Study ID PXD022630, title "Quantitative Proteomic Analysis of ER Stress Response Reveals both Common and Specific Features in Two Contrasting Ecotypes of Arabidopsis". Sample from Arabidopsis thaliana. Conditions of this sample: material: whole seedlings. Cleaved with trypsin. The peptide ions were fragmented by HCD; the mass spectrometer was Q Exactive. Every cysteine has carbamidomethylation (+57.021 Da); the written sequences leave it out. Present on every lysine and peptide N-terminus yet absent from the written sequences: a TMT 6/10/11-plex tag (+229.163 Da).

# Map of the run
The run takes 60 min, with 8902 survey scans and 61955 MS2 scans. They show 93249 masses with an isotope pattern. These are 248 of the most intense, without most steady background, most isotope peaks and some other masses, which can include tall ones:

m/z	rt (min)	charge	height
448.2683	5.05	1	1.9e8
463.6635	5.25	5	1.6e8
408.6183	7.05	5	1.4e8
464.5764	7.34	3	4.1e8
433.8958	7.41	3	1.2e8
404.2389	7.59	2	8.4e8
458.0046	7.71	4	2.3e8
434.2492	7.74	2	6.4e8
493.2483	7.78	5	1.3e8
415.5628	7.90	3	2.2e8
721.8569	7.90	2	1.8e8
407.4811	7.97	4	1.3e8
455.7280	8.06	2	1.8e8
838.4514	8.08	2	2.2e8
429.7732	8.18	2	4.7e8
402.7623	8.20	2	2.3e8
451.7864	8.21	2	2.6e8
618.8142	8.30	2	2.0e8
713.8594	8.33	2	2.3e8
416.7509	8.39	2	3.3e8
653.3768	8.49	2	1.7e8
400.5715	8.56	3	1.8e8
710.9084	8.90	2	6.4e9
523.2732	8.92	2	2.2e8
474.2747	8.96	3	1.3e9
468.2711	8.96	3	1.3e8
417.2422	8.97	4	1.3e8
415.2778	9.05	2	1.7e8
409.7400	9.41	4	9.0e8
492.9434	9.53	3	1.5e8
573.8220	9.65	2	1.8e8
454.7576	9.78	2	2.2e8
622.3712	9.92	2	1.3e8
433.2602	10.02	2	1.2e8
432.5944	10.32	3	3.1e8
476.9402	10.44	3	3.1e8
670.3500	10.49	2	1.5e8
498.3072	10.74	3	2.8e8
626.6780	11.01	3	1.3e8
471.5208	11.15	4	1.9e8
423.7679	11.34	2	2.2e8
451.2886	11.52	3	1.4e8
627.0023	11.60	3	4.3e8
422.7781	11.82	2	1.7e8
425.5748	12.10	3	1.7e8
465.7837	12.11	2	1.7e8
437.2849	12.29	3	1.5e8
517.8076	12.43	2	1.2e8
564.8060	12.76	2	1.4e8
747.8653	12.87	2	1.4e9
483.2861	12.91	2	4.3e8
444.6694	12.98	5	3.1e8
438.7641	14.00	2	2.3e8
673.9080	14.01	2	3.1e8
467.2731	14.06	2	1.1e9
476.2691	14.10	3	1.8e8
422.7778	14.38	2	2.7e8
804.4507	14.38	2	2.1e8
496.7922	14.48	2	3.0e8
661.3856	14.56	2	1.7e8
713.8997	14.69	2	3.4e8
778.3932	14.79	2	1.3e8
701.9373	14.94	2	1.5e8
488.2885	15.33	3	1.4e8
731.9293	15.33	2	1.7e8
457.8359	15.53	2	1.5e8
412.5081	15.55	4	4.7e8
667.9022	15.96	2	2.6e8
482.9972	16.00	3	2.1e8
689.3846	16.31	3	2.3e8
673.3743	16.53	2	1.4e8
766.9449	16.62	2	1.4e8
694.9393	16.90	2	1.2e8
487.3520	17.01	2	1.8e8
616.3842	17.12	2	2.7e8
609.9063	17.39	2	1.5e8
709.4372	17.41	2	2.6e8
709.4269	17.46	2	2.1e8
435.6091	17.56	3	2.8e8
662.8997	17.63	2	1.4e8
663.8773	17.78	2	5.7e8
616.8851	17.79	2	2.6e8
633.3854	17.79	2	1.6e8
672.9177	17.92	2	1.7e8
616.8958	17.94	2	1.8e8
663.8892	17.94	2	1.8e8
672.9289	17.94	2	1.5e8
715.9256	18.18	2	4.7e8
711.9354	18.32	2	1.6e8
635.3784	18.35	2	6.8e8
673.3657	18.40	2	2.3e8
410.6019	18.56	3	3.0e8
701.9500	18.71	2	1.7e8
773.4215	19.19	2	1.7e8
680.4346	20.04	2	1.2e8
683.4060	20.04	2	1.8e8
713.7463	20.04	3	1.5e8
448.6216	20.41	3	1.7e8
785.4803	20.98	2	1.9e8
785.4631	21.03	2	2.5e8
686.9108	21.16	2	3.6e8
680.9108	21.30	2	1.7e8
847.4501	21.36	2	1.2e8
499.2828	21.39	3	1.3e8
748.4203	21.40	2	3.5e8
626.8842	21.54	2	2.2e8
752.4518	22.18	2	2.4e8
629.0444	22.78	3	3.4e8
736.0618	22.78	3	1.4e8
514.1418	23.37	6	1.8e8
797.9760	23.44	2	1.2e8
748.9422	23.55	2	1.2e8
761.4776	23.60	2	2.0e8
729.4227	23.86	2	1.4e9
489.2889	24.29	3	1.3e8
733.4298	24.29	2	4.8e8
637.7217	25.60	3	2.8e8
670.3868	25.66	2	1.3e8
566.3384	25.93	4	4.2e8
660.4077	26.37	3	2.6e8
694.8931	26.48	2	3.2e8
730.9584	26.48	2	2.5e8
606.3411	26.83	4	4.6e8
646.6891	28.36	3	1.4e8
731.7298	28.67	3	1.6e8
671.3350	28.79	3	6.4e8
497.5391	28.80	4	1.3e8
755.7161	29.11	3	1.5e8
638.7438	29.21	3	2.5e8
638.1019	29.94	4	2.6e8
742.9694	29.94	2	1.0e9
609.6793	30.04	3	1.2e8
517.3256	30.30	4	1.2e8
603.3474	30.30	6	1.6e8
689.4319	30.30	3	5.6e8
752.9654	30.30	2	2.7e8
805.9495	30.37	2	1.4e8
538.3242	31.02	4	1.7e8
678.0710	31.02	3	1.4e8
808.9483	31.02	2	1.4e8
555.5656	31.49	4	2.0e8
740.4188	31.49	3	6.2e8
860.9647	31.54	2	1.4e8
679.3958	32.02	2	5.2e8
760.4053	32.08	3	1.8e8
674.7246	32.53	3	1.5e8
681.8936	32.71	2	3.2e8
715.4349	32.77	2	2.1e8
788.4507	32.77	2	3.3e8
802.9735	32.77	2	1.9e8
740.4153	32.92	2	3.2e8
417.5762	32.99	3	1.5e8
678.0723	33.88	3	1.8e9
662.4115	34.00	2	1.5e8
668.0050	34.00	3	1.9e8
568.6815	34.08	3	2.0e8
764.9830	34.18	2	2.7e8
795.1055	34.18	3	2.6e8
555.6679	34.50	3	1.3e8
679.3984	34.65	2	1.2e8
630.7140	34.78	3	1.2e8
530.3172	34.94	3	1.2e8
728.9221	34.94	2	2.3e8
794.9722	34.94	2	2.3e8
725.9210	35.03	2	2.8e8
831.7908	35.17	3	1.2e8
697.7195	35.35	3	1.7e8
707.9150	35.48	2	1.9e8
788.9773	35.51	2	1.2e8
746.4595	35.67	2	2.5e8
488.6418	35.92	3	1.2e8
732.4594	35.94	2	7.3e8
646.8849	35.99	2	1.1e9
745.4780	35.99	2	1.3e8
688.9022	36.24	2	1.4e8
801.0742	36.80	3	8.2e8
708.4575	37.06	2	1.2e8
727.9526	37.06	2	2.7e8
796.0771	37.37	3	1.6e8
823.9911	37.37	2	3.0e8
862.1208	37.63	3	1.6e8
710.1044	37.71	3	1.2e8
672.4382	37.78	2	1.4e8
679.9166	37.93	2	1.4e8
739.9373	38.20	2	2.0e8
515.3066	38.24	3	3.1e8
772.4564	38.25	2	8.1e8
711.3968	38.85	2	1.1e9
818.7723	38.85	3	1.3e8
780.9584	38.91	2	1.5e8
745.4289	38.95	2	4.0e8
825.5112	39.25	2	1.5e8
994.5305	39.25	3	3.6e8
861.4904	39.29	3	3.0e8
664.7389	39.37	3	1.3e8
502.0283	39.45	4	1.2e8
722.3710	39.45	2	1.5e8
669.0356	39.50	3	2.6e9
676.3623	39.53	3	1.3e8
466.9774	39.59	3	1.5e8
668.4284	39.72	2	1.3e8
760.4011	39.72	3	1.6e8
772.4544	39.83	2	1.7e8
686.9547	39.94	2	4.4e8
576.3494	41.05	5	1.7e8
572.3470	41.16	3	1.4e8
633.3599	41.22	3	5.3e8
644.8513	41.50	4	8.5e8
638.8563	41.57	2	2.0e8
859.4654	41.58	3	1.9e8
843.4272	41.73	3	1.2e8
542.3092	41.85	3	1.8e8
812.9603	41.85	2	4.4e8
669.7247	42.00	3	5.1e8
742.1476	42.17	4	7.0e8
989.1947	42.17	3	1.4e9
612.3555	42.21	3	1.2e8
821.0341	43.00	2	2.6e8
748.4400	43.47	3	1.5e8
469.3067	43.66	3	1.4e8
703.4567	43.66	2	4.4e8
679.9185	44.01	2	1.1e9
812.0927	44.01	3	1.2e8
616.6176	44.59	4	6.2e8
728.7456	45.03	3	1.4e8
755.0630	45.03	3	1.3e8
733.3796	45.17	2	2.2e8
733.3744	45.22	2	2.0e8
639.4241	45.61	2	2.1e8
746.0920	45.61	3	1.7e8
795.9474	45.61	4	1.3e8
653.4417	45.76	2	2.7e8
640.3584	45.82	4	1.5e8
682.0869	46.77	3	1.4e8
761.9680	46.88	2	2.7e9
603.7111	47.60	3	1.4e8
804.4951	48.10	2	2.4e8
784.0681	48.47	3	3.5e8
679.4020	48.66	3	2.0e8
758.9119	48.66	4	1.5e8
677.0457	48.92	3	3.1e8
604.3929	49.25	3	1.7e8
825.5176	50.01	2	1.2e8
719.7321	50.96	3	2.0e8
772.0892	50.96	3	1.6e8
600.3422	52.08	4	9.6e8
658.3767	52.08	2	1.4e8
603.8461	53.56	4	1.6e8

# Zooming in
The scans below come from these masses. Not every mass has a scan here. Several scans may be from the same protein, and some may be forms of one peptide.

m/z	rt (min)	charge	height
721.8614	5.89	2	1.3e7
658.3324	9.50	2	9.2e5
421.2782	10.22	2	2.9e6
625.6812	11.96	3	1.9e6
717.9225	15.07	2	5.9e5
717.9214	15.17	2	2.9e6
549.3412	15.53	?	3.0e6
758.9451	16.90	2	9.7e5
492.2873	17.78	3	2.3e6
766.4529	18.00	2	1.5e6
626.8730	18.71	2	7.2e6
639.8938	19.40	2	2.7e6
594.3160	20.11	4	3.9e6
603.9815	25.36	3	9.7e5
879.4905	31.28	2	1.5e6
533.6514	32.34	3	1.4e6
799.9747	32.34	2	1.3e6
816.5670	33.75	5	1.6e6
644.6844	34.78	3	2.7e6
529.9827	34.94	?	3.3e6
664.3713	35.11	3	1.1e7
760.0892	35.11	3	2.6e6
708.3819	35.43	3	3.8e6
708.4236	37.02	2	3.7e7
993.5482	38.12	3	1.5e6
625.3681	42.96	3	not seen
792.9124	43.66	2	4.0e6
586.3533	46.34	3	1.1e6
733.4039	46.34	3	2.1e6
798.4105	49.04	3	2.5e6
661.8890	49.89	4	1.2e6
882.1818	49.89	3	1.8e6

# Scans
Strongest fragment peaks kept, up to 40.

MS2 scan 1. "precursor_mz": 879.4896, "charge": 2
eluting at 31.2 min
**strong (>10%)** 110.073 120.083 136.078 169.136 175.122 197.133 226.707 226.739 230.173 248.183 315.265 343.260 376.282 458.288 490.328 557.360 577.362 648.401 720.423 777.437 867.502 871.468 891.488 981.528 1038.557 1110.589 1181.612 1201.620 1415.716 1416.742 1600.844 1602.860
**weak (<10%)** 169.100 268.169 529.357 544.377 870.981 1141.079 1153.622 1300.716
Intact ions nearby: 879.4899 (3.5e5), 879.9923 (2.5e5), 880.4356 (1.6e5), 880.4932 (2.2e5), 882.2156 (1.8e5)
Rank 1: IDVYFNEASGGK - 99%
Source protein: Tubulin beta-4 chain (TUBB4, P24636)
Fragment matches:
376.282,y1+
490.328,y3+
577.362,y4+
648.401,y5+
777.437,y6+
891.488,y7+
1038.557,y8+
1201.620,y9+
1300.716,y10+
1415.716,y11+
343.260,b1+
458.288,b2+
557.360,b3+
720.423,b4+
867.502,b5+
981.528,b6+
1110.589,b7+
1181.612,b8+
315.265,a1+
529.357,a3+
1153.622,a8+
870.981,p-NH3++
120.083,imm(F)
136.078,imm(Y)
230.173,tag ion
1416.742,y11+ M+1

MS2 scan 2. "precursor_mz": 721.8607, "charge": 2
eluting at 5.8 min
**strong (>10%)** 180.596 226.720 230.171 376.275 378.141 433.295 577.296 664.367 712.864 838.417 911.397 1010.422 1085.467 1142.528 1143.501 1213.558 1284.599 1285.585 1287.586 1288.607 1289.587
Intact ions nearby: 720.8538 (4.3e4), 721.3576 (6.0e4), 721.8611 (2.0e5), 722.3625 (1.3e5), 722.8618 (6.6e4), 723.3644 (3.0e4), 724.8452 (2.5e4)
Rank 1: AGSCSSCAGK - 90%
Source protein: Ferredoxin-2, chloroplastic (FD2, P16972) (or a close relative)
Fragment matches:
376.275,y1+
433.295,y2+
664.367,y4+
838.417,y6+
1085.467,y8+
1142.528,y9+
1010.422,b8+
712.864,p-H2O++
230.171,tag ion

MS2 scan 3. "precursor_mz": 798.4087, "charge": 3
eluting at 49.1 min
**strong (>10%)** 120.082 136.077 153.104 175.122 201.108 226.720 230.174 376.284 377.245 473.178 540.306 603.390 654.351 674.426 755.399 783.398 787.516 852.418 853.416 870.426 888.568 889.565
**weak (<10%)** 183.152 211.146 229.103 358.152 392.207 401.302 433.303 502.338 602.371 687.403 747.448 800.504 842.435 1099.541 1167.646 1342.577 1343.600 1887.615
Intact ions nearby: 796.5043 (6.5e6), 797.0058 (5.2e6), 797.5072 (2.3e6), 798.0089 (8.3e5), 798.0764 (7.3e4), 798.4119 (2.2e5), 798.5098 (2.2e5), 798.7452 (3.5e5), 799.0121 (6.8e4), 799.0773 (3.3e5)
Rank 1: FYNESPMEDYTLATTLLR - 99%
Source protein: Methylesterase 18 (MES18, Q9LVL9)
Fragment matches:
175.122,y1+
401.302,y3+
502.338,y4+
603.390,y5+
674.426,y6+
787.516,y7+
888.568,y8+
377.245,b1+
540.306,b2+
654.351,b3+
783.398,b4+
870.426,b5+
1342.577,b9+
852.418,b5-H2O+
853.416,b5-NH3+
755.399,a4+
842.435,a5+
201.108,internal-PM-CO
229.103,internal-PM
358.152,internal-PME
473.178,internal-PMED
120.082,imm(F)
136.077,imm(Y)
230.174,tag ion
1343.600,b9+ M+1

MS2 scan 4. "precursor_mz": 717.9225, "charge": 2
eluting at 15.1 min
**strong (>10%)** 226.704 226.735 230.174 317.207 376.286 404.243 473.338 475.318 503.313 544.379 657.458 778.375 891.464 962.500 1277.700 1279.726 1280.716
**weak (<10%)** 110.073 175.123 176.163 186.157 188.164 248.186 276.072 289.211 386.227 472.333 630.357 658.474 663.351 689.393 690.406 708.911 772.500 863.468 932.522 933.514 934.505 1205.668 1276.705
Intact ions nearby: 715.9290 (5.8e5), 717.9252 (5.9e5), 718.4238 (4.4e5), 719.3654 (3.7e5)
Rank 1: SSVCDIAPK - 99%
Source protein: Tubulin beta-4 chain (TUBB4, P24636)
Fragment matches:
376.286,y1+
473.338,y2+
544.379,y3+
657.458,y4+
772.500,y5+
932.522,y6+
317.207,b1+
404.243,b2+
503.313,b3+
663.351,b4+
778.375,b5+
891.464,b6+
962.500,b7+
386.227,b2-H2O+
289.211,a1+
475.318,a3+
863.468,a6+
934.505,a7+
708.911,p-H2O++
276.072,internal-CD
230.174,tag ion
933.514,y6+ M+1

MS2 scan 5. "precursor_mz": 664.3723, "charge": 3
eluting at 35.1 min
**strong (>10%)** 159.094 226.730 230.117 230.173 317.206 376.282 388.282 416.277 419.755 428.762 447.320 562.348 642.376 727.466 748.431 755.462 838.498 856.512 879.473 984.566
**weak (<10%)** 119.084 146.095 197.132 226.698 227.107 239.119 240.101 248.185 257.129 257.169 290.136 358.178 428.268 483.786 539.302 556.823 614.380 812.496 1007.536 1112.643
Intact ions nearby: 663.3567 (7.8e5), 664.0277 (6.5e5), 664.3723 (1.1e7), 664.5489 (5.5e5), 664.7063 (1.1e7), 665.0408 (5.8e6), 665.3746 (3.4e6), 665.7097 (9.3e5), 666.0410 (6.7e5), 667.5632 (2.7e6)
Rank 1: SVPELTQQMWDAK - 99%
Source protein: Tubulin beta-4 chain (TUBB4, P24636) (or a close relative)
Fragment matches:
376.282,y1+
447.320,y2+
562.348,y3+
748.431,y4+
879.473,y5+
1007.536,y6+
317.206,b1+
416.277,b2+
642.376,b4+
755.462,b5+
856.512,b6+
984.566,b7+
838.498,b6-H2O+
388.282,a2+
614.380,a4+
727.466,a5+
197.132,internal-VP
227.107,internal-PE
230.117,internal-TQ
257.129,internal-QQ
358.178,internal-TQQ
159.094,imm(W)
230.173,tag ion

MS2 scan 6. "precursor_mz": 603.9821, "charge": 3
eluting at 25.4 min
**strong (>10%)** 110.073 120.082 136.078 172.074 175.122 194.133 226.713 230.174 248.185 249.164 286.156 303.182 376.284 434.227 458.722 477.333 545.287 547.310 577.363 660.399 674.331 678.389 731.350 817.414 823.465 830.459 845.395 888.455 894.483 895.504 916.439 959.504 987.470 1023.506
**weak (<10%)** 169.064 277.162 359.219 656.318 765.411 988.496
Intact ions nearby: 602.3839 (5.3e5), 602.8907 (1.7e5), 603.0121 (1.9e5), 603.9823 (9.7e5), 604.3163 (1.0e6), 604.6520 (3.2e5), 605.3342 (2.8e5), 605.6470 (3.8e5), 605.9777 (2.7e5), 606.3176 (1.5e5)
Rank 1: EGEEGNAAYILMQR - 99%
Source protein: Glutathione synthetase, chloroplastic (GSH2, P46416)
Fragment matches:
175.122,y1+
303.182,y2+
434.227,y3+
547.310,y4+
660.399,y5+
823.465,y6+
359.219,b1+
545.287,b3+
674.331,b4+
731.350,b5+
845.395,b6+
916.439,b7+
987.470,b8+
286.156,y2-NH3+
656.318,b4-H2O+
817.414,a6+
172.074,internal-GN
249.164,internal-YI-CO
277.162,internal-YI
136.078,imm(Y)
230.174,tag ion

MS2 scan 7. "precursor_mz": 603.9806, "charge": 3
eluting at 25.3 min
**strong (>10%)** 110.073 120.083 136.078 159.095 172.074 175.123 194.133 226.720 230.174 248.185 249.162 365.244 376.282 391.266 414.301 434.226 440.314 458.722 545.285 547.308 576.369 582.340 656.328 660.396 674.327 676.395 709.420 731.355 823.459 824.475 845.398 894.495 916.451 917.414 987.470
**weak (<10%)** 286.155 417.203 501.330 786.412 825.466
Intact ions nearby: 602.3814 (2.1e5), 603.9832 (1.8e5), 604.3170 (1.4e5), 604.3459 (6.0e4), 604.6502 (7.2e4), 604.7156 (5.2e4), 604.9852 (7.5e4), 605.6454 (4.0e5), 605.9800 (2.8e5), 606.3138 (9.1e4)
The same precursor as scan 6 and at about the same time. The peaks in common include scan 6's b6+, b7+, b8+, y1+, y3+, y4+, y5+ and y6+.
Rank 1: EGEEGNAAYILMQR - 99%
Source protein: Glutathione synthetase, chloroplastic (GSH2, P46416)
Fragment matches:
175.123,y1+
434.226,y3+
547.308,y4+
660.396,y5+
823.459,y6+
894.495,y7+
545.285,b3+
674.327,b4+
731.355,b5+
845.398,b6+
916.451,b7+
987.470,b8+
286.155,y2-NH3+
417.203,y3-NH3+
656.328,b4-H2O+
172.074,internal-GN
136.078,imm(Y)
230.174,tag ion
824.475,y6+ M+1
825.466,y6+ M+2

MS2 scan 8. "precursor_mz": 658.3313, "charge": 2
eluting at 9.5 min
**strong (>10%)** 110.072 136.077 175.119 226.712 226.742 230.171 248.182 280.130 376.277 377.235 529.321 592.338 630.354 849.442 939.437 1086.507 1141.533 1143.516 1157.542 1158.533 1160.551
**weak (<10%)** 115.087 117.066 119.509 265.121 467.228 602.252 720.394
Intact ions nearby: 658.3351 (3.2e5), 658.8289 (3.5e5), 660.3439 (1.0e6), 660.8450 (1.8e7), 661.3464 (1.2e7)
Rank 1: FSQQEYER - 85% / anything else - 15%
Source protein: F15H18.5 (Q9LPR2)
Fragment matches:
175.119,y1+
467.228,y3+
939.437,y7+
377.235,b1+
592.338,b3+
720.394,b4+
849.442,b5+
1141.533,b7+
136.077,imm(Y)
230.171,tag ion

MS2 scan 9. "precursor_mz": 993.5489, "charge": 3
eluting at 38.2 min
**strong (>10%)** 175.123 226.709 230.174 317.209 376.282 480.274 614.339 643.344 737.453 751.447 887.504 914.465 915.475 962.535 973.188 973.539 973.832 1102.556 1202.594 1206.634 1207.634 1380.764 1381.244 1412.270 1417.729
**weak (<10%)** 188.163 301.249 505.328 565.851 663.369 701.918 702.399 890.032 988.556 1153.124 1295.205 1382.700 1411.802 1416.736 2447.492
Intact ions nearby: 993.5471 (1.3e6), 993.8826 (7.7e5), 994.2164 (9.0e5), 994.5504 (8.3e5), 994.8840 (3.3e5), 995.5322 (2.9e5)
Rank 1: SYYGVDMGVLTKPFAEEQEK - 90%
Source protein: Protein arginine N-methyltransferase PRMT10 (PRMT10, Q9MAT5)
Fragment matches:
376.282,y1+
505.328,y2+
962.535,y6+
1206.634,y8+
317.209,b1+
480.274,b2+
643.344,b3+
914.465,b6+
230.174,tag ion
915.475,b6+ M+1
1207.634,y8+ M+1

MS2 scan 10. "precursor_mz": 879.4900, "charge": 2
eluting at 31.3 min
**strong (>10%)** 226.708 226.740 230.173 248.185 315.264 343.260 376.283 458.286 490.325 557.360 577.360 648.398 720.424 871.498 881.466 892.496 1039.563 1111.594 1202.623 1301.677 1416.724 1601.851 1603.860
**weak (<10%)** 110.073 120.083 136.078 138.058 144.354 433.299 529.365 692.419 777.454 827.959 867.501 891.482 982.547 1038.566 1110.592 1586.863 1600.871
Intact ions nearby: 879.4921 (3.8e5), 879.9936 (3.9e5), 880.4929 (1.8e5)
The same precursor as scan 1 and at about the same time. Shared peaks include that scan's b7+, y1+, y3+, y4+, y5+, y6+, y7+ and y8+.
Rank 1: IDVYFNEASGGK - 99%
Source protein: Tubulin beta-4 chain (TUBB4, P24636)
Fragment matches:
376.283,y1+
433.299,y2+
490.325,y3+
577.360,y4+
648.398,y5+
777.454,y6+
891.482,y7+
1038.566,y8+
343.260,b1+
458.286,b2+
557.360,b3+
720.424,b4+
867.501,b5+
1110.592,b7+
315.264,a1+
529.365,a3+
120.083,imm(F)
136.078,imm(Y)
230.173,tag ion

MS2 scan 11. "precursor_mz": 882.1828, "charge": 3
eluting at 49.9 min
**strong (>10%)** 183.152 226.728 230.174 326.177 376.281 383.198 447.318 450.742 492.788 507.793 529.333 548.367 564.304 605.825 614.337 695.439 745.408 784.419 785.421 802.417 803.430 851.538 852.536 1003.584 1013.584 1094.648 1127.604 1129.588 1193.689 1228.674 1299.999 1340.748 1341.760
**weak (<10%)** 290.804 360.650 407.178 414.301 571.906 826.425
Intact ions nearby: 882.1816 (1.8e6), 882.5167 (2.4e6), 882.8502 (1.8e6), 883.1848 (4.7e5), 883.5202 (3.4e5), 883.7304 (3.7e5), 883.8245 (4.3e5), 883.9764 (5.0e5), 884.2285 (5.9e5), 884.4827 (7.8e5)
Rank 1: AIDESGPIDVLIVNQGVFTAK - 99%
Source protein: 3-dehydrosphinganine reductase TSC10A (TSC10A, Q0WRJ2)
Fragment matches:
376.281,y1+
447.318,y2+
548.367,y3+
695.439,y4+
851.538,y6+
414.301,b2+
529.333,b3+
745.408,b5+
802.417,b6+
1127.604,b9+
784.419,b6-H2O+
326.177,internal-PID
383.198,internal-GPID
230.174,tag ion
803.430,b6+ M+1

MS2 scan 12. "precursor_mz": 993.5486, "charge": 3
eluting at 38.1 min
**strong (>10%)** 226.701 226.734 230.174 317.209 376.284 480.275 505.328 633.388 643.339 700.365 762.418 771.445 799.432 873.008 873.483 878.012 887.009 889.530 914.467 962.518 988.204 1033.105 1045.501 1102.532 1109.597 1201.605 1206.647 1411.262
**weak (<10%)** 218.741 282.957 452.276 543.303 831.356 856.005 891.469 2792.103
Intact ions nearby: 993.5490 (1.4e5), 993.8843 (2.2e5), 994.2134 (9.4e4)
Same precursor as scan 9 and at about the same time. The peaks in common include that scan's b1+, b2+, b3+, b6+, y1+, y2+, y6+ and y8+.
Rank 1: SYYGVDMGVLTKPFAEEQEK - 99%
Source protein: Protein arginine N-methyltransferase PRMT10 (PRMT10, Q9MAT5)
Fragment matches:
376.284,y1+
505.328,y2+
633.388,y3+
891.469,y5+
962.518,y6+
1109.597,y7+
1206.647,y8+
889.530,y11++
1033.105,y14++
317.209,b1+
480.275,b2+
643.339,b3+
700.365,b4+
799.432,b5+
914.467,b6+
1045.501,b7+
1102.532,b8+
1201.605,b9+
887.009,b12++
873.483,y5-H2O+
878.012,b12-H2O++
452.276,a2+
771.445,a5+
230.174,tag ion

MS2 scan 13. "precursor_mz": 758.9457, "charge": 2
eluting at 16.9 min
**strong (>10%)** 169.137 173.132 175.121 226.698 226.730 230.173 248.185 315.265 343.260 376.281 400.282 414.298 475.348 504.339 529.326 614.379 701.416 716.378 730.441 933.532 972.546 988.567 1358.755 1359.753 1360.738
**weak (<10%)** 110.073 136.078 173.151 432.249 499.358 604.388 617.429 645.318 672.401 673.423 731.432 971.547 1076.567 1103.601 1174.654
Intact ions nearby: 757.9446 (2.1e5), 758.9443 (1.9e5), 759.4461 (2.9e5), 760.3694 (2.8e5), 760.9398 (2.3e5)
Rank 1: IADPTGEEVK - 99%
Source protein: hypothetical protein (AT9943_LOCUS20782, A0A7G2FCA0)
Fragment matches:
376.281,y1+
475.348,y2+
604.388,y3+
988.567,y7+
1103.601,y8+
343.260,b1+
414.298,b2+
529.326,b3+
971.547,y7-NH3+
315.265,a1+
230.173,tag ion

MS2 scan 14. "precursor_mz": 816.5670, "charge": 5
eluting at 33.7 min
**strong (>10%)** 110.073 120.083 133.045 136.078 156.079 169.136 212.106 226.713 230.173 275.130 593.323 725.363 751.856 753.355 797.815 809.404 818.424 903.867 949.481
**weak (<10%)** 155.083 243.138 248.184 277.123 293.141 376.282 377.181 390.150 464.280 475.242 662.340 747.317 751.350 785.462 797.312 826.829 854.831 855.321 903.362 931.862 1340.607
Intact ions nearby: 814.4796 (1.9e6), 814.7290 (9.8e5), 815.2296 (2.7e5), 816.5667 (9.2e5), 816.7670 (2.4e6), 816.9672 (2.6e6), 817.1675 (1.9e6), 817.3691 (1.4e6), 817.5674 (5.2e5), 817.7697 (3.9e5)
Rank 1: SFECPVCTQYFELEVVGPGGPPDGHGDEDDEHHH - 60% / anything else - 40%
Source protein: Cytochrome c oxidase subunit 5b-1, mitochondrial (COX5B-1, Q9LW15), if the peptide is right
Fragment matches:
156.079,y1+
293.141,y2+
797.312,y14++
464.280,b2+
593.323,b3+
753.355,b4+
949.481,b6+
275.130,y2-H2O+
725.363,a4+
212.106,internal-GPG
390.150,internal-CTQ
110.073,imm(H)
120.083,imm(F)
133.045,imm(C(cam))
136.078,imm(Y)
230.173,tag ion

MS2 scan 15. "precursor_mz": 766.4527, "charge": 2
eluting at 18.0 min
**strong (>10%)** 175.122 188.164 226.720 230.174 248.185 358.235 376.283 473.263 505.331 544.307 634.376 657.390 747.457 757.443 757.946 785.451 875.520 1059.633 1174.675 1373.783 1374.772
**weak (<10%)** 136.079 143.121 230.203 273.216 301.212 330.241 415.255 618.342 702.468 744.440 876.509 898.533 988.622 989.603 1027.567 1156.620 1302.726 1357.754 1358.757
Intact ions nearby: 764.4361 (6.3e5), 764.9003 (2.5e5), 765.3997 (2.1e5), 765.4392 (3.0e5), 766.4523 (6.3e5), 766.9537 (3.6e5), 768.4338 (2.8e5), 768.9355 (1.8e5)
Rank 1: QN[Deamidated]AIQLEEK - 99%
Source protein: Clathrin light chain 2 (CLC2, O04209)
Fragment matches:
376.283,y1+
505.331,y2+
634.376,y3+
747.457,y4+
875.520,y5+
988.622,y6+
1059.633,y7+
1174.675,y8+
358.235,b1+
473.263,b2+
544.307,b3+
657.390,b4+
785.451,b5+
898.533,b6+
1027.567,b7+
1156.620,b8+
330.241,a1+
757.443,p-H2O++
757.946,p-NH3++
230.174,tag ion
876.509,y5+ M+1

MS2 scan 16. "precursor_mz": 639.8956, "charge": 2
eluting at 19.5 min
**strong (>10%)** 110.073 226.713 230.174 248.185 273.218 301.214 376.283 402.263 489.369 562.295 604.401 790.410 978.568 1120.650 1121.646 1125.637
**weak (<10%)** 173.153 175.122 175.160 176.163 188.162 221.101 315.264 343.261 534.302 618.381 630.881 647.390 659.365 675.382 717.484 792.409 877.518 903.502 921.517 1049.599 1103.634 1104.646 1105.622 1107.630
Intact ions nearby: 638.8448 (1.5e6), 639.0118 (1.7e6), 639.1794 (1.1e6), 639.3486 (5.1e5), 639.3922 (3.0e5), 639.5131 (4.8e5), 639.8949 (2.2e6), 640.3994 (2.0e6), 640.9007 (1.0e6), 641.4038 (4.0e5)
Rank 1: ATCIDLK - 90%
Source protein: Methylesterase 18 (MES18, Q9LVL9)
Fragment matches:
376.283,y1+
489.369,y2+
604.401,y3+
717.484,y4+
877.518,y5+
978.568,y6+
301.214,b1+
402.263,b2+
562.295,b3+
675.382,b4+
790.410,b5+
903.502,b6+
273.218,a1+
534.302,a3+
647.390,a4+
630.881,p-H2O++
230.174,tag ion

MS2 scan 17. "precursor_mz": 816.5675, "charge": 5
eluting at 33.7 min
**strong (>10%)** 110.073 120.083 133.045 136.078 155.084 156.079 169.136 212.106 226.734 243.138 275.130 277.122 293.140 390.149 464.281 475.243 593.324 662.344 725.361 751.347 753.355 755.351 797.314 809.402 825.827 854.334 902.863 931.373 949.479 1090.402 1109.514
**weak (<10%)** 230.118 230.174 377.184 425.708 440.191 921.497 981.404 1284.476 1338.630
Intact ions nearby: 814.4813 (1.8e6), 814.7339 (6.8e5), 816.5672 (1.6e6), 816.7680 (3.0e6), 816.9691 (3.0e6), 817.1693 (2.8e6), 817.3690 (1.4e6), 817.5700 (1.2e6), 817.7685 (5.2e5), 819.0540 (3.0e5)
Rank 1: SFECPVCTQYFELEVVGPGGPPDGHGDEDDEHHH - 90%
Source protein: Cytochrome c oxidase subunit 5b-1, mitochondrial (COX5B-1, Q9LW15)
Fragment matches:
156.079,y1+
293.140,y2+
1090.402,y9+
1284.476,y11+
797.314,y14++
825.827,y15++
854.334,y16++
902.863,y17++
931.373,y18++
464.281,b2+
593.324,b3+
753.355,b4+
949.479,b6+
1109.514,b7+
1338.630,b9+
275.130,y2-H2O+
725.361,a4+
155.084,internal-GP
212.106,internal-GPG
230.118,internal-TQ
243.138,internal-EL
277.122,internal-FE
390.149,internal-CTQ
440.191,internal-YFE
110.073,imm(H)
120.083,imm(F)
133.045,imm(C(cam))
136.078,imm(Y)
230.174,tag ion

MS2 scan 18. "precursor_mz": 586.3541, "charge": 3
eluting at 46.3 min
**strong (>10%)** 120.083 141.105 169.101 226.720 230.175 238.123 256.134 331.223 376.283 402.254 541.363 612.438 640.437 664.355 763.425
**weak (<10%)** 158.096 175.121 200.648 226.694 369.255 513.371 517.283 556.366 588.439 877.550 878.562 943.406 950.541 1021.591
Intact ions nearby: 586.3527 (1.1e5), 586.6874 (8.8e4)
Rank 1: TPLVPASVVFDLGGR - 99%
Source protein: Peptidase A1 domain-containing protein (C24_LOCUS275, A0A5S9SDE7)
Fragment matches:
175.121,y1+
402.254,y4+
517.283,y5+
664.355,y6+
763.425,y7+
331.223,b1+
541.363,b3+
640.437,b4+
158.096,y1-NH3+
877.550,b7-H2O+
513.371,a3+
612.438,a4+
141.105,internal-PA-CO
169.101,internal-PA
238.123,internal-PAS-H2O
256.134,internal-PAS
120.083,imm(F)
230.175,tag ion

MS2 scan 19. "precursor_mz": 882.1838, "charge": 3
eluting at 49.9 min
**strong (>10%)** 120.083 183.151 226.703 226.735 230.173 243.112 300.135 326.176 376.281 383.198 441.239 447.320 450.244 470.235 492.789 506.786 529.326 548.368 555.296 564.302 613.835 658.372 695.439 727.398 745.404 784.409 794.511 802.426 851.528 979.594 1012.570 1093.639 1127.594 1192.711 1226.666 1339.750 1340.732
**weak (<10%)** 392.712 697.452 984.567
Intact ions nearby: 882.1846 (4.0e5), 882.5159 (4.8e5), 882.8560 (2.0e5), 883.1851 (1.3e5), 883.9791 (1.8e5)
The same precursor as scan 11 and at about the same time. Recurring here: scan 11's b5+, b6+, b9+, y1+, y2+, y3+, y4+ and y6+.
Rank 1: AIDESGPIDVLIVNQGVFTAK - 99%
Source protein: 3-dehydrosphinganine reductase TSC10A (TSC10A, Q0WRJ2)
Fragment matches:
376.281,y1+
447.320,y2+
548.368,y3+
695.439,y4+
794.511,y5+
851.528,y6+
979.594,y7+
1093.639,y8+
1192.711,y9+
529.326,b3+
658.372,b4+
745.404,b5+
802.426,b6+
1012.570,b8+
1127.594,b9+
1226.666,b10+
1339.750,b11+
727.398,b5-H2O+
784.409,b6-H2O+
984.567,a8+
243.112,internal-NQ
300.135,internal-NQG
326.176,internal-PID
383.198,internal-GPID
120.083,imm(F)
230.173,tag ion
1340.732,b11+ M+1

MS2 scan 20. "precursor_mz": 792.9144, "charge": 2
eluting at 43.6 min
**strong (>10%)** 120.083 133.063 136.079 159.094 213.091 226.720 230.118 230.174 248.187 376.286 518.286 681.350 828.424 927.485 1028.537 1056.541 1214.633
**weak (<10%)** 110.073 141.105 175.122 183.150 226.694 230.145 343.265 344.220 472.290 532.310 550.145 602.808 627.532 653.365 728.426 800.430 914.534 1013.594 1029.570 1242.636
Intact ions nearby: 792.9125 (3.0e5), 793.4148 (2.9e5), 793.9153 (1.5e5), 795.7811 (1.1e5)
Rank 1: NSSYFVEWIPN - 99%
Source protein: Tubulin beta-4 chain (TUBB4, P24636) (or a close relative)
Fragment matches:
133.063,y1+
230.118,y2+
344.220,b1+
518.286,b3+
681.350,b4+
828.424,b5+
927.485,b6+
1056.541,b7+
1242.636,b8+
213.091,y2-NH3+
653.365,a4+
800.430,a5+
1028.537,a7+
1214.633,a8+
120.083,imm(F)
136.079,imm(Y)
159.094,imm(W)
230.174,tag ion

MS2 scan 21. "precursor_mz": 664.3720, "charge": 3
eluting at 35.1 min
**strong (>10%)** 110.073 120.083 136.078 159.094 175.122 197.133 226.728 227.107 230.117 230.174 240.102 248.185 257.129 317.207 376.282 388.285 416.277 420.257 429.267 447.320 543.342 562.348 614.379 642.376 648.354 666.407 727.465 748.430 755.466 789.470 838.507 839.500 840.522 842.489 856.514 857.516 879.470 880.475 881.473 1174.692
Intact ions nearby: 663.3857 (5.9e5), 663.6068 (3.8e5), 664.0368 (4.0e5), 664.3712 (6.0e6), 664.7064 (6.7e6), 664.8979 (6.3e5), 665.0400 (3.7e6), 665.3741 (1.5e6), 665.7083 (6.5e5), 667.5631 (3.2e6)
The same precursor as scan 5 and at about the same time. Recurring here: scan 5's b4+, b5+, b6+, y1+, y2+, y3+, y4+ and y5+.
Rank 1: SVPELTQQMWDAK - 99%
Source protein: Tubulin beta-4 chain (TUBB4, P24636) (or a close relative)
Fragment matches:
376.282,y1+
447.320,y2+
562.348,y3+
748.430,y4+
879.470,y5+
317.207,b1+
416.277,b2+
642.376,b4+
755.466,b5+
856.514,b6+
838.507,b6-H2O+
388.285,a2+
614.379,a4+
727.465,a5+
197.133,internal-VP
227.107,internal-PE
230.117,internal-TQ
257.129,internal-QQ
159.094,imm(W)
230.174,tag ion
880.475,y5+ M+1

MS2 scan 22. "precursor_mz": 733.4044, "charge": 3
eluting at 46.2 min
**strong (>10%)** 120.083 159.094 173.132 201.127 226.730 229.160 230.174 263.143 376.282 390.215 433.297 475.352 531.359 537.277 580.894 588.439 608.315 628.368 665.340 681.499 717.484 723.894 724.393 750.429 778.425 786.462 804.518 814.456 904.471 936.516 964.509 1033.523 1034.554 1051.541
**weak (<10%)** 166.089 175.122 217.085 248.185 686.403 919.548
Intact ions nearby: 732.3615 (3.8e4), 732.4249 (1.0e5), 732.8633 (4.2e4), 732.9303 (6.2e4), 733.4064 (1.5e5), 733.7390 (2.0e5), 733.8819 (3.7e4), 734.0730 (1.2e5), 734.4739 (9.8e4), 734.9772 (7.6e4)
Rank 1: CFAGLWSLDDSEIVK - 99%
Source protein: Glutathione synthetase, chloroplastic (GSH2, P46416)
Fragment matches:
376.282,y1+
475.352,y2+
588.439,y3+
717.484,y4+
804.518,y5+
919.548,y6+
537.277,b2+
608.315,b3+
665.340,b4+
778.425,b5+
964.509,b6+
1051.541,b7+
1033.523,b7-H2O+
750.429,a5+
936.516,a6+
173.132,internal-SL-CO
201.127,internal-SL
217.085,internal-SE
120.083,imm(F)
159.094,imm(W)
230.174,tag ion

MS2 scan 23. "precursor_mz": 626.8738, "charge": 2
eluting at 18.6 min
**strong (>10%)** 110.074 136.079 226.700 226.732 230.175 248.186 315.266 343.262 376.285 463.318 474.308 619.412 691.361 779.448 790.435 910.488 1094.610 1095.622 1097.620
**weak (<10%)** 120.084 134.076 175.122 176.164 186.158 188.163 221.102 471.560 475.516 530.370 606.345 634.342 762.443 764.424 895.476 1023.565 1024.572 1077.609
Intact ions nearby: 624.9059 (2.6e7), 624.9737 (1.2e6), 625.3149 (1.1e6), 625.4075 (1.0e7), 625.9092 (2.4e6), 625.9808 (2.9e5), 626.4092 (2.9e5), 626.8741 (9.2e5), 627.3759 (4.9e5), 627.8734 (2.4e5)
Rank 1: LMCGVSK - 99%
Source protein: UDP-glycosyltransferase 86A2 (UGT86A2, Q9ZUV0)
Fragment matches:
376.285,y1+
463.318,y2+
619.412,y4+
779.448,y5+
910.488,y6+
343.262,b1+
474.308,b2+
634.342,b3+
691.361,b4+
790.435,b5+
315.266,a1+
606.345,a3+
762.443,a5+
230.175,tag ion

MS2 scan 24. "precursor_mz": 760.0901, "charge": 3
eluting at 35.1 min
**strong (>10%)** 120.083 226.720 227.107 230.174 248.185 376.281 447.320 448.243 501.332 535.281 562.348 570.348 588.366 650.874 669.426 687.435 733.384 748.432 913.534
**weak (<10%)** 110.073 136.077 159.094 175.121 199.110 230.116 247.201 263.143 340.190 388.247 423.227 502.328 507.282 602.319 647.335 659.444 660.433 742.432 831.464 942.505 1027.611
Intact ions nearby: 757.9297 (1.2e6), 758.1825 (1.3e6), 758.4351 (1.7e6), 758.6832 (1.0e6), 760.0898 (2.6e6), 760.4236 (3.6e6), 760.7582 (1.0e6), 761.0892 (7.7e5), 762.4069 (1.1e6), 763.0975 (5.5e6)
Compared with scan 5, this peptide measures about 287.15 Da heavier. The two peak together, so the shorter may have broken off the longer in the ion source. The peaks in common include that scan's y1+, y2+, y3+ and y4+.
Rank 1: SALSVPELTQQM[Oxidation]WDAK - 99%
Source protein: Tubulin beta-4 chain (TUBB4, P24636) (or a close relative)
Fragment matches:
376.281,y1+
447.320,y2+
562.348,y3+
748.432,y4+
448.243,y5++
388.247,b2+
501.332,b3+
588.366,b4+
687.435,b5+
913.534,b7+
831.464,y5-CH4SO+
570.348,b4-H2O+
669.426,b5-H2O+
659.444,a5+
199.110,internal-PE-CO
227.107,internal-PE
230.116,internal-TQ
340.190,internal-PEL
159.094,imm(W)
230.174,tag ion
502.328,b3+ M+1

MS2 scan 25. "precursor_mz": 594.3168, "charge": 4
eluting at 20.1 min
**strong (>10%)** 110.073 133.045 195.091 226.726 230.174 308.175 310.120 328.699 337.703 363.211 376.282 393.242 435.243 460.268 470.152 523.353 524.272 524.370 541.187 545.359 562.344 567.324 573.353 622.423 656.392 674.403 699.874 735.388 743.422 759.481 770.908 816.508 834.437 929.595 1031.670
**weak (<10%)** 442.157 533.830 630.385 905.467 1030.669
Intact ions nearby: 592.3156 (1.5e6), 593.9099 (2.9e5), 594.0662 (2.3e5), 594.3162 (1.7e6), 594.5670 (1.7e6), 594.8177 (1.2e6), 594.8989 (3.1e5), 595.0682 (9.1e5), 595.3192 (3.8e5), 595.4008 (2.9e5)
Rank 1: TEITCAACDGHLGHVFK - 99%
Source protein: Peptide methionine sulfoxide reductase B5 (MSRB5, Q9ZS91)
Fragment matches:
376.282,y1+
523.353,y2+
622.423,y3+
759.481,y4+
816.508,y5+
929.595,y6+
533.830,y7++
562.344,y8++
699.874,y10++
735.388,y11++
770.908,y12++
460.268,b2+
573.353,b3+
674.403,b4+
834.437,b5+
905.467,b6+
656.392,b4-H2O+
545.359,a3+
195.091,internal-GH
308.175,internal-GHL
310.120,internal-DGH
470.152,internal-CDGH
110.073,imm(H)
133.045,imm(C(cam))
230.174,tag ion

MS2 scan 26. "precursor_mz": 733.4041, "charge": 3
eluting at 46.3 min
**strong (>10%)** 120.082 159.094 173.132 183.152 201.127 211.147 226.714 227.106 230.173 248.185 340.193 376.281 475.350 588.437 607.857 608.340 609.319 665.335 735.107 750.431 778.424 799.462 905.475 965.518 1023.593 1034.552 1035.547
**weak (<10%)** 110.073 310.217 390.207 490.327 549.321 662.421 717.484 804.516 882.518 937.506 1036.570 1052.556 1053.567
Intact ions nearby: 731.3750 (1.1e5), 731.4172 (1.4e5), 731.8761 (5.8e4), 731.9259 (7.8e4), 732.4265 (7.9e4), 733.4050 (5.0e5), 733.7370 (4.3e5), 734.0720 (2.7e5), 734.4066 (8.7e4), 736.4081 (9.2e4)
Same precursor as scan 22 and at about the same time. Shared peaks include scan 22's b4+, b5+, y1+, y2+, y3+, y4+ and y5+.
Rank 1: CFAGLWSLDDSEIVK - 99%
Source protein: Glutathione synthetase, chloroplastic (GSH2, P46416)
Fragment matches:
376.281,y1+
475.350,y2+
588.437,y3+
717.484,y4+
804.516,y5+
390.207,b1+
665.335,b4+
778.424,b5+
750.431,a5+
173.132,internal-SL-CO
201.127,internal-SL
120.082,imm(F)
159.094,imm(W)
230.173,tag ion

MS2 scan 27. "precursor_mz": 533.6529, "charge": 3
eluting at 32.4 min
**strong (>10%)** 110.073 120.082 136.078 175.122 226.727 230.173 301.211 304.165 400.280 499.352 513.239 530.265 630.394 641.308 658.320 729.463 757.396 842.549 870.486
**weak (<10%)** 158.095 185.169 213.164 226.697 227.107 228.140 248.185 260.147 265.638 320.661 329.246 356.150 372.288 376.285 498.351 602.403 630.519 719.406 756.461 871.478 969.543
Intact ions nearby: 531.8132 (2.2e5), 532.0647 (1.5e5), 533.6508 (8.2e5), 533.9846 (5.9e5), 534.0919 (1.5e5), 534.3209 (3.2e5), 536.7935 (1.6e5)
Rank 1: AVVMVIVQPEER - 99%
Source protein: Glutathione synthetase, chloroplastic (GSH2, P46416)
Fragment matches:
175.122,y1+
304.165,y2+
530.265,y4+
265.638,y4++
658.320,y5+
757.396,y6+
870.486,y7+
969.543,y8+
301.211,b1+
400.280,b2+
499.352,b3+
630.394,b4+
729.463,b5+
842.549,b6+
158.095,y1-NH3+
513.239,y4-NH3+
320.661,y5-H2O++
372.288,a2+
602.403,a4+
185.169,internal-VI-CO
213.164,internal-VI
227.107,internal-PE
228.140,internal-VQ
356.150,internal-PEE
230.173,tag ion
871.478,y7+ M+1

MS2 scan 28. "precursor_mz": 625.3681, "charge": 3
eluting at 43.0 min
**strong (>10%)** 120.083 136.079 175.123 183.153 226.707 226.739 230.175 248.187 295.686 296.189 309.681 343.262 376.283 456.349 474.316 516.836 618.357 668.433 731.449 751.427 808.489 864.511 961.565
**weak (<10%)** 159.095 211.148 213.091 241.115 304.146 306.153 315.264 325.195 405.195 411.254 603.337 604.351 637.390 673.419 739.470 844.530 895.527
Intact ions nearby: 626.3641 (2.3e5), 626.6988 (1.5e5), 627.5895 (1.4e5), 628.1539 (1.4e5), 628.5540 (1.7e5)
Rank 1: ILPDASSPINYLVSR - 99%
Source protein: Polyamine oxidase 3 (PAO3, Q9LYT1)
Fragment matches:
175.123,y1+
474.316,y4+
637.390,y5+
751.427,y6+
864.511,y7+
961.565,y8+
343.262,b1+
456.349,b2+
668.433,b4+
739.470,b5+
808.489,b6-H2O+
895.527,b7-H2O+
315.264,a1+
325.195,internal-PIN
136.079,imm(Y)
230.175,tag ion

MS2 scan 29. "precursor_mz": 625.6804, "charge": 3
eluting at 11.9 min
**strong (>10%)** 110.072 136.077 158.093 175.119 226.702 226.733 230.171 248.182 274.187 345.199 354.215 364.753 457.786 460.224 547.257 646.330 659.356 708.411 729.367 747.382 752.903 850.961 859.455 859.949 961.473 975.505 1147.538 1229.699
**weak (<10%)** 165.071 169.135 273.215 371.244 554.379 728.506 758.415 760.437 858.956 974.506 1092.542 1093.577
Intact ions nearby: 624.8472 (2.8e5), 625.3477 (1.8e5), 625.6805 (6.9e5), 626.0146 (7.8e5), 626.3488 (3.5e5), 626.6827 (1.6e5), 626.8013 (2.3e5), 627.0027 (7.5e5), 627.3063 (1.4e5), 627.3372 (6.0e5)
Rank 1: DDSVTVDADKPVR - 90%
Source protein: hypothetical protein (AT9943_LOCUS20782, A0A7G2FCA0)
Fragment matches:
175.119,y1+
274.187,y2+
371.244,y3+
728.506,y4+
364.753,y4++
457.786,y6++
1229.699,y9+
708.411,y11++
345.199,b1+
460.224,b2+
547.257,b3+
646.330,b4+
747.382,b5+
961.473,b7+
1147.538,b9+
752.903,b10++
850.961,b12++
158.093,y1-NH3+
354.215,y3-NH3+
729.367,b5-H2O+
659.356,internal-DADK
230.171,tag ion

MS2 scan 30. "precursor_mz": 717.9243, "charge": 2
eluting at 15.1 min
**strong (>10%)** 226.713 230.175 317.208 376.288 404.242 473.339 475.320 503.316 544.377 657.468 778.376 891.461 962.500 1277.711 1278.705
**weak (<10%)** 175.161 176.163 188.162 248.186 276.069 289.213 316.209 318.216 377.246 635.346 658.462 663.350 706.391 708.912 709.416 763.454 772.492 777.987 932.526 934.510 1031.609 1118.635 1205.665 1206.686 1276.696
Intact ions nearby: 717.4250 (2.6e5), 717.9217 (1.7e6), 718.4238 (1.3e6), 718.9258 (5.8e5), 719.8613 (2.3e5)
The same precursor as scan 4 and at about the same time. The peaks in common include scan 4's b6+, b7+, y1+, y2+, y3+, y4+, y5+ and y6+.
Rank 1: SSVCDIAPK - 90%
Source protein: Tubulin beta-4 chain (TUBB4, P24636)
Fragment matches:
376.288,y1+
473.339,y2+
544.377,y3+
657.468,y4+
772.492,y5+
932.526,y6+
1031.609,y7+
1118.635,y8+
317.208,b1+
404.242,b2+
503.316,b3+
663.350,b4+
778.376,b5+
891.461,b6+
962.500,b7+
289.213,a1+
475.320,a3+
635.346,a4+
934.510,a7+
708.912,p-H2O++
276.069,internal-CD
230.175,tag ion
318.216,b1+ M+1
658.462,y4+ M+1

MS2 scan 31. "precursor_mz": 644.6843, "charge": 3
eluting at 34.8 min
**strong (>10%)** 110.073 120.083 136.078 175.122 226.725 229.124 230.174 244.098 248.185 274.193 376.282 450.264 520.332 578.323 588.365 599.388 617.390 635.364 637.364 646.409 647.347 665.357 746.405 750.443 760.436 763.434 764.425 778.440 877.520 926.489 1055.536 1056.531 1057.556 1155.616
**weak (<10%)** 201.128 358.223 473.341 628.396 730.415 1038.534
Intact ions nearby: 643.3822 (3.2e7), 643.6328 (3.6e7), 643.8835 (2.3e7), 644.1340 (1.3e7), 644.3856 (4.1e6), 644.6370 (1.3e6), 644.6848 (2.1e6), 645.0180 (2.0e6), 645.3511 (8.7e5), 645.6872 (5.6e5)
Rank 1: GYAGSIVEYQDFVVR - 99%
Source protein: Vacuolar protein sorting-associated protein 26A (VPS26A, Q9FJD0)
Fragment matches:
175.122,y1+
274.193,y2+
520.332,y4+
635.364,y5+
926.489,y7+
1055.536,y8+
450.264,b2+
578.323,b4+
665.357,b5+
778.440,b6+
877.520,b7+
647.347,b5-H2O+
760.436,b6-H2O+
637.364,a5+
750.443,a6+
201.128,internal-SI
229.124,internal-VE
244.098,internal-QD
120.083,imm(F)
136.078,imm(Y)
230.174,tag ion

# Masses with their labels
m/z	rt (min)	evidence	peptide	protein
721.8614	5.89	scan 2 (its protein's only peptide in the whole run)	AGSCSSCAGK	FD2 (or a close relative) (rests on one peptide)
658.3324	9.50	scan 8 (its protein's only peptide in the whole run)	FSQQEYER	F15H18.5 (Q9LPR2) (rests on one peptide)
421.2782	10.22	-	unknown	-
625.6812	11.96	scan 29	DDSVTVDADKPVR	hypothetical protein (A0A7G2FCA0)
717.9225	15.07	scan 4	SSVCDIAPK	TUBB4
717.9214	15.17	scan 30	SSVCDIAPK	TUBB4
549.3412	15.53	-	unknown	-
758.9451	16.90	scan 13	IADPTGEEVK	hypothetical protein (A0A7G2FCA0)
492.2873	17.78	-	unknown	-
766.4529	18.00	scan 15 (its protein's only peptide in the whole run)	QN[Deamidated]AIQLEEK	CLC2 (rests on one peptide)
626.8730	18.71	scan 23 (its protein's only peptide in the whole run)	LMCGVSK	UGT86A2 (rests on one peptide)
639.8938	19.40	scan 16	ATCIDLK	MES18
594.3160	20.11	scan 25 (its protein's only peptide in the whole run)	TEITCAACDGHLGHVFK	MSRB5 (rests on one peptide)
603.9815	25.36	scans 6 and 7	EGEEGNAAYILMQR	GSH2
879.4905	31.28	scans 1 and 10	IDVYFNEASGGK	TUBB4
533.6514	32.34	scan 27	AVVMVIVQPEER	GSH2
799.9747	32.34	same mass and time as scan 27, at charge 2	AVVMVIVQPEER	GSH2
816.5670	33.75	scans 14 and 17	SFECPVCTQYFELEVVGPGGPPDGHGDEDDEHHH	COX5B-1
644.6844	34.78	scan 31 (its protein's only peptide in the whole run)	GYAGSIVEYQDFVVR	VPS26A (rests on one peptide)
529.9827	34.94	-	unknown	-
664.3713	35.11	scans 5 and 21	SVPELTQQMWDAK	TUBB4 (or a close relative)
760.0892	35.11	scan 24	SALSVPELTQQM[Oxidation]WDAK	TUBB4 (or a close relative)
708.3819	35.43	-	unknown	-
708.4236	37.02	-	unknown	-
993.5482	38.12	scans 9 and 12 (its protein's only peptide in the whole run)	SYYGVDMGVLTKPFAEEQEK	PRMT10 (rests on one peptide)
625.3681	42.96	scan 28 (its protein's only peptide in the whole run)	ILPDASSPINYLVSR	PAO3 (rests on one peptide)
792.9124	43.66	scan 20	NSSYFVEWIPN	TUBB4 (or a close relative)
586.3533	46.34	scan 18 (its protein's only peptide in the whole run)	TPLVPASVVFDLGGR	Peptidase A1 domain-containing protein (A0A5S9SDE7) (rests on one peptide)
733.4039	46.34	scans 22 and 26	CFAGLWSLDDSEIVK	GSH2
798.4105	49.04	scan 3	FYNESPMEDYTLATTLLR	MES18
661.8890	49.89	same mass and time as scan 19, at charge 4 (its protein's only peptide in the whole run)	AIDESGPIDVLIVNQGVFTAK	TSC10A (rests on one peptide)
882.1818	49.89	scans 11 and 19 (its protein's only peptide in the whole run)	AIDESGPIDVLIVNQGVFTAK	TSC10A (rests on one peptide)

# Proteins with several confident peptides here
- Scans 1, 4, 5, 10, 20, 21, 24 and 30: 5 peptides of Tubulin beta-4 chain (TUBB4, P24636). These scans cover residues 47-58, 282-297, 337-347 and 351-359 of its 444 residues. 3 of the peptides could also come from a close relative.
- Scans 3 and 16: 2 peptides of Methylesterase 18 (MES18, Q9LVL9). These scans cover residues 33-39 and 163-180 of its 263 residues.
- Scans 6, 7, 22, 26 and 27: 3 peptides of Glutathione synthetase, chloroplastic (GSH2, P46416). These scans cover residues 271-282, 402-416 and 453-466 of its 539 residues.
- Scans 13 and 29: 2 peptides of hypothetical protein (AT9943_LOCUS20782, A0A7G2FCA0). These scans cover residues 67-79 and 491-500 of its 742 residues.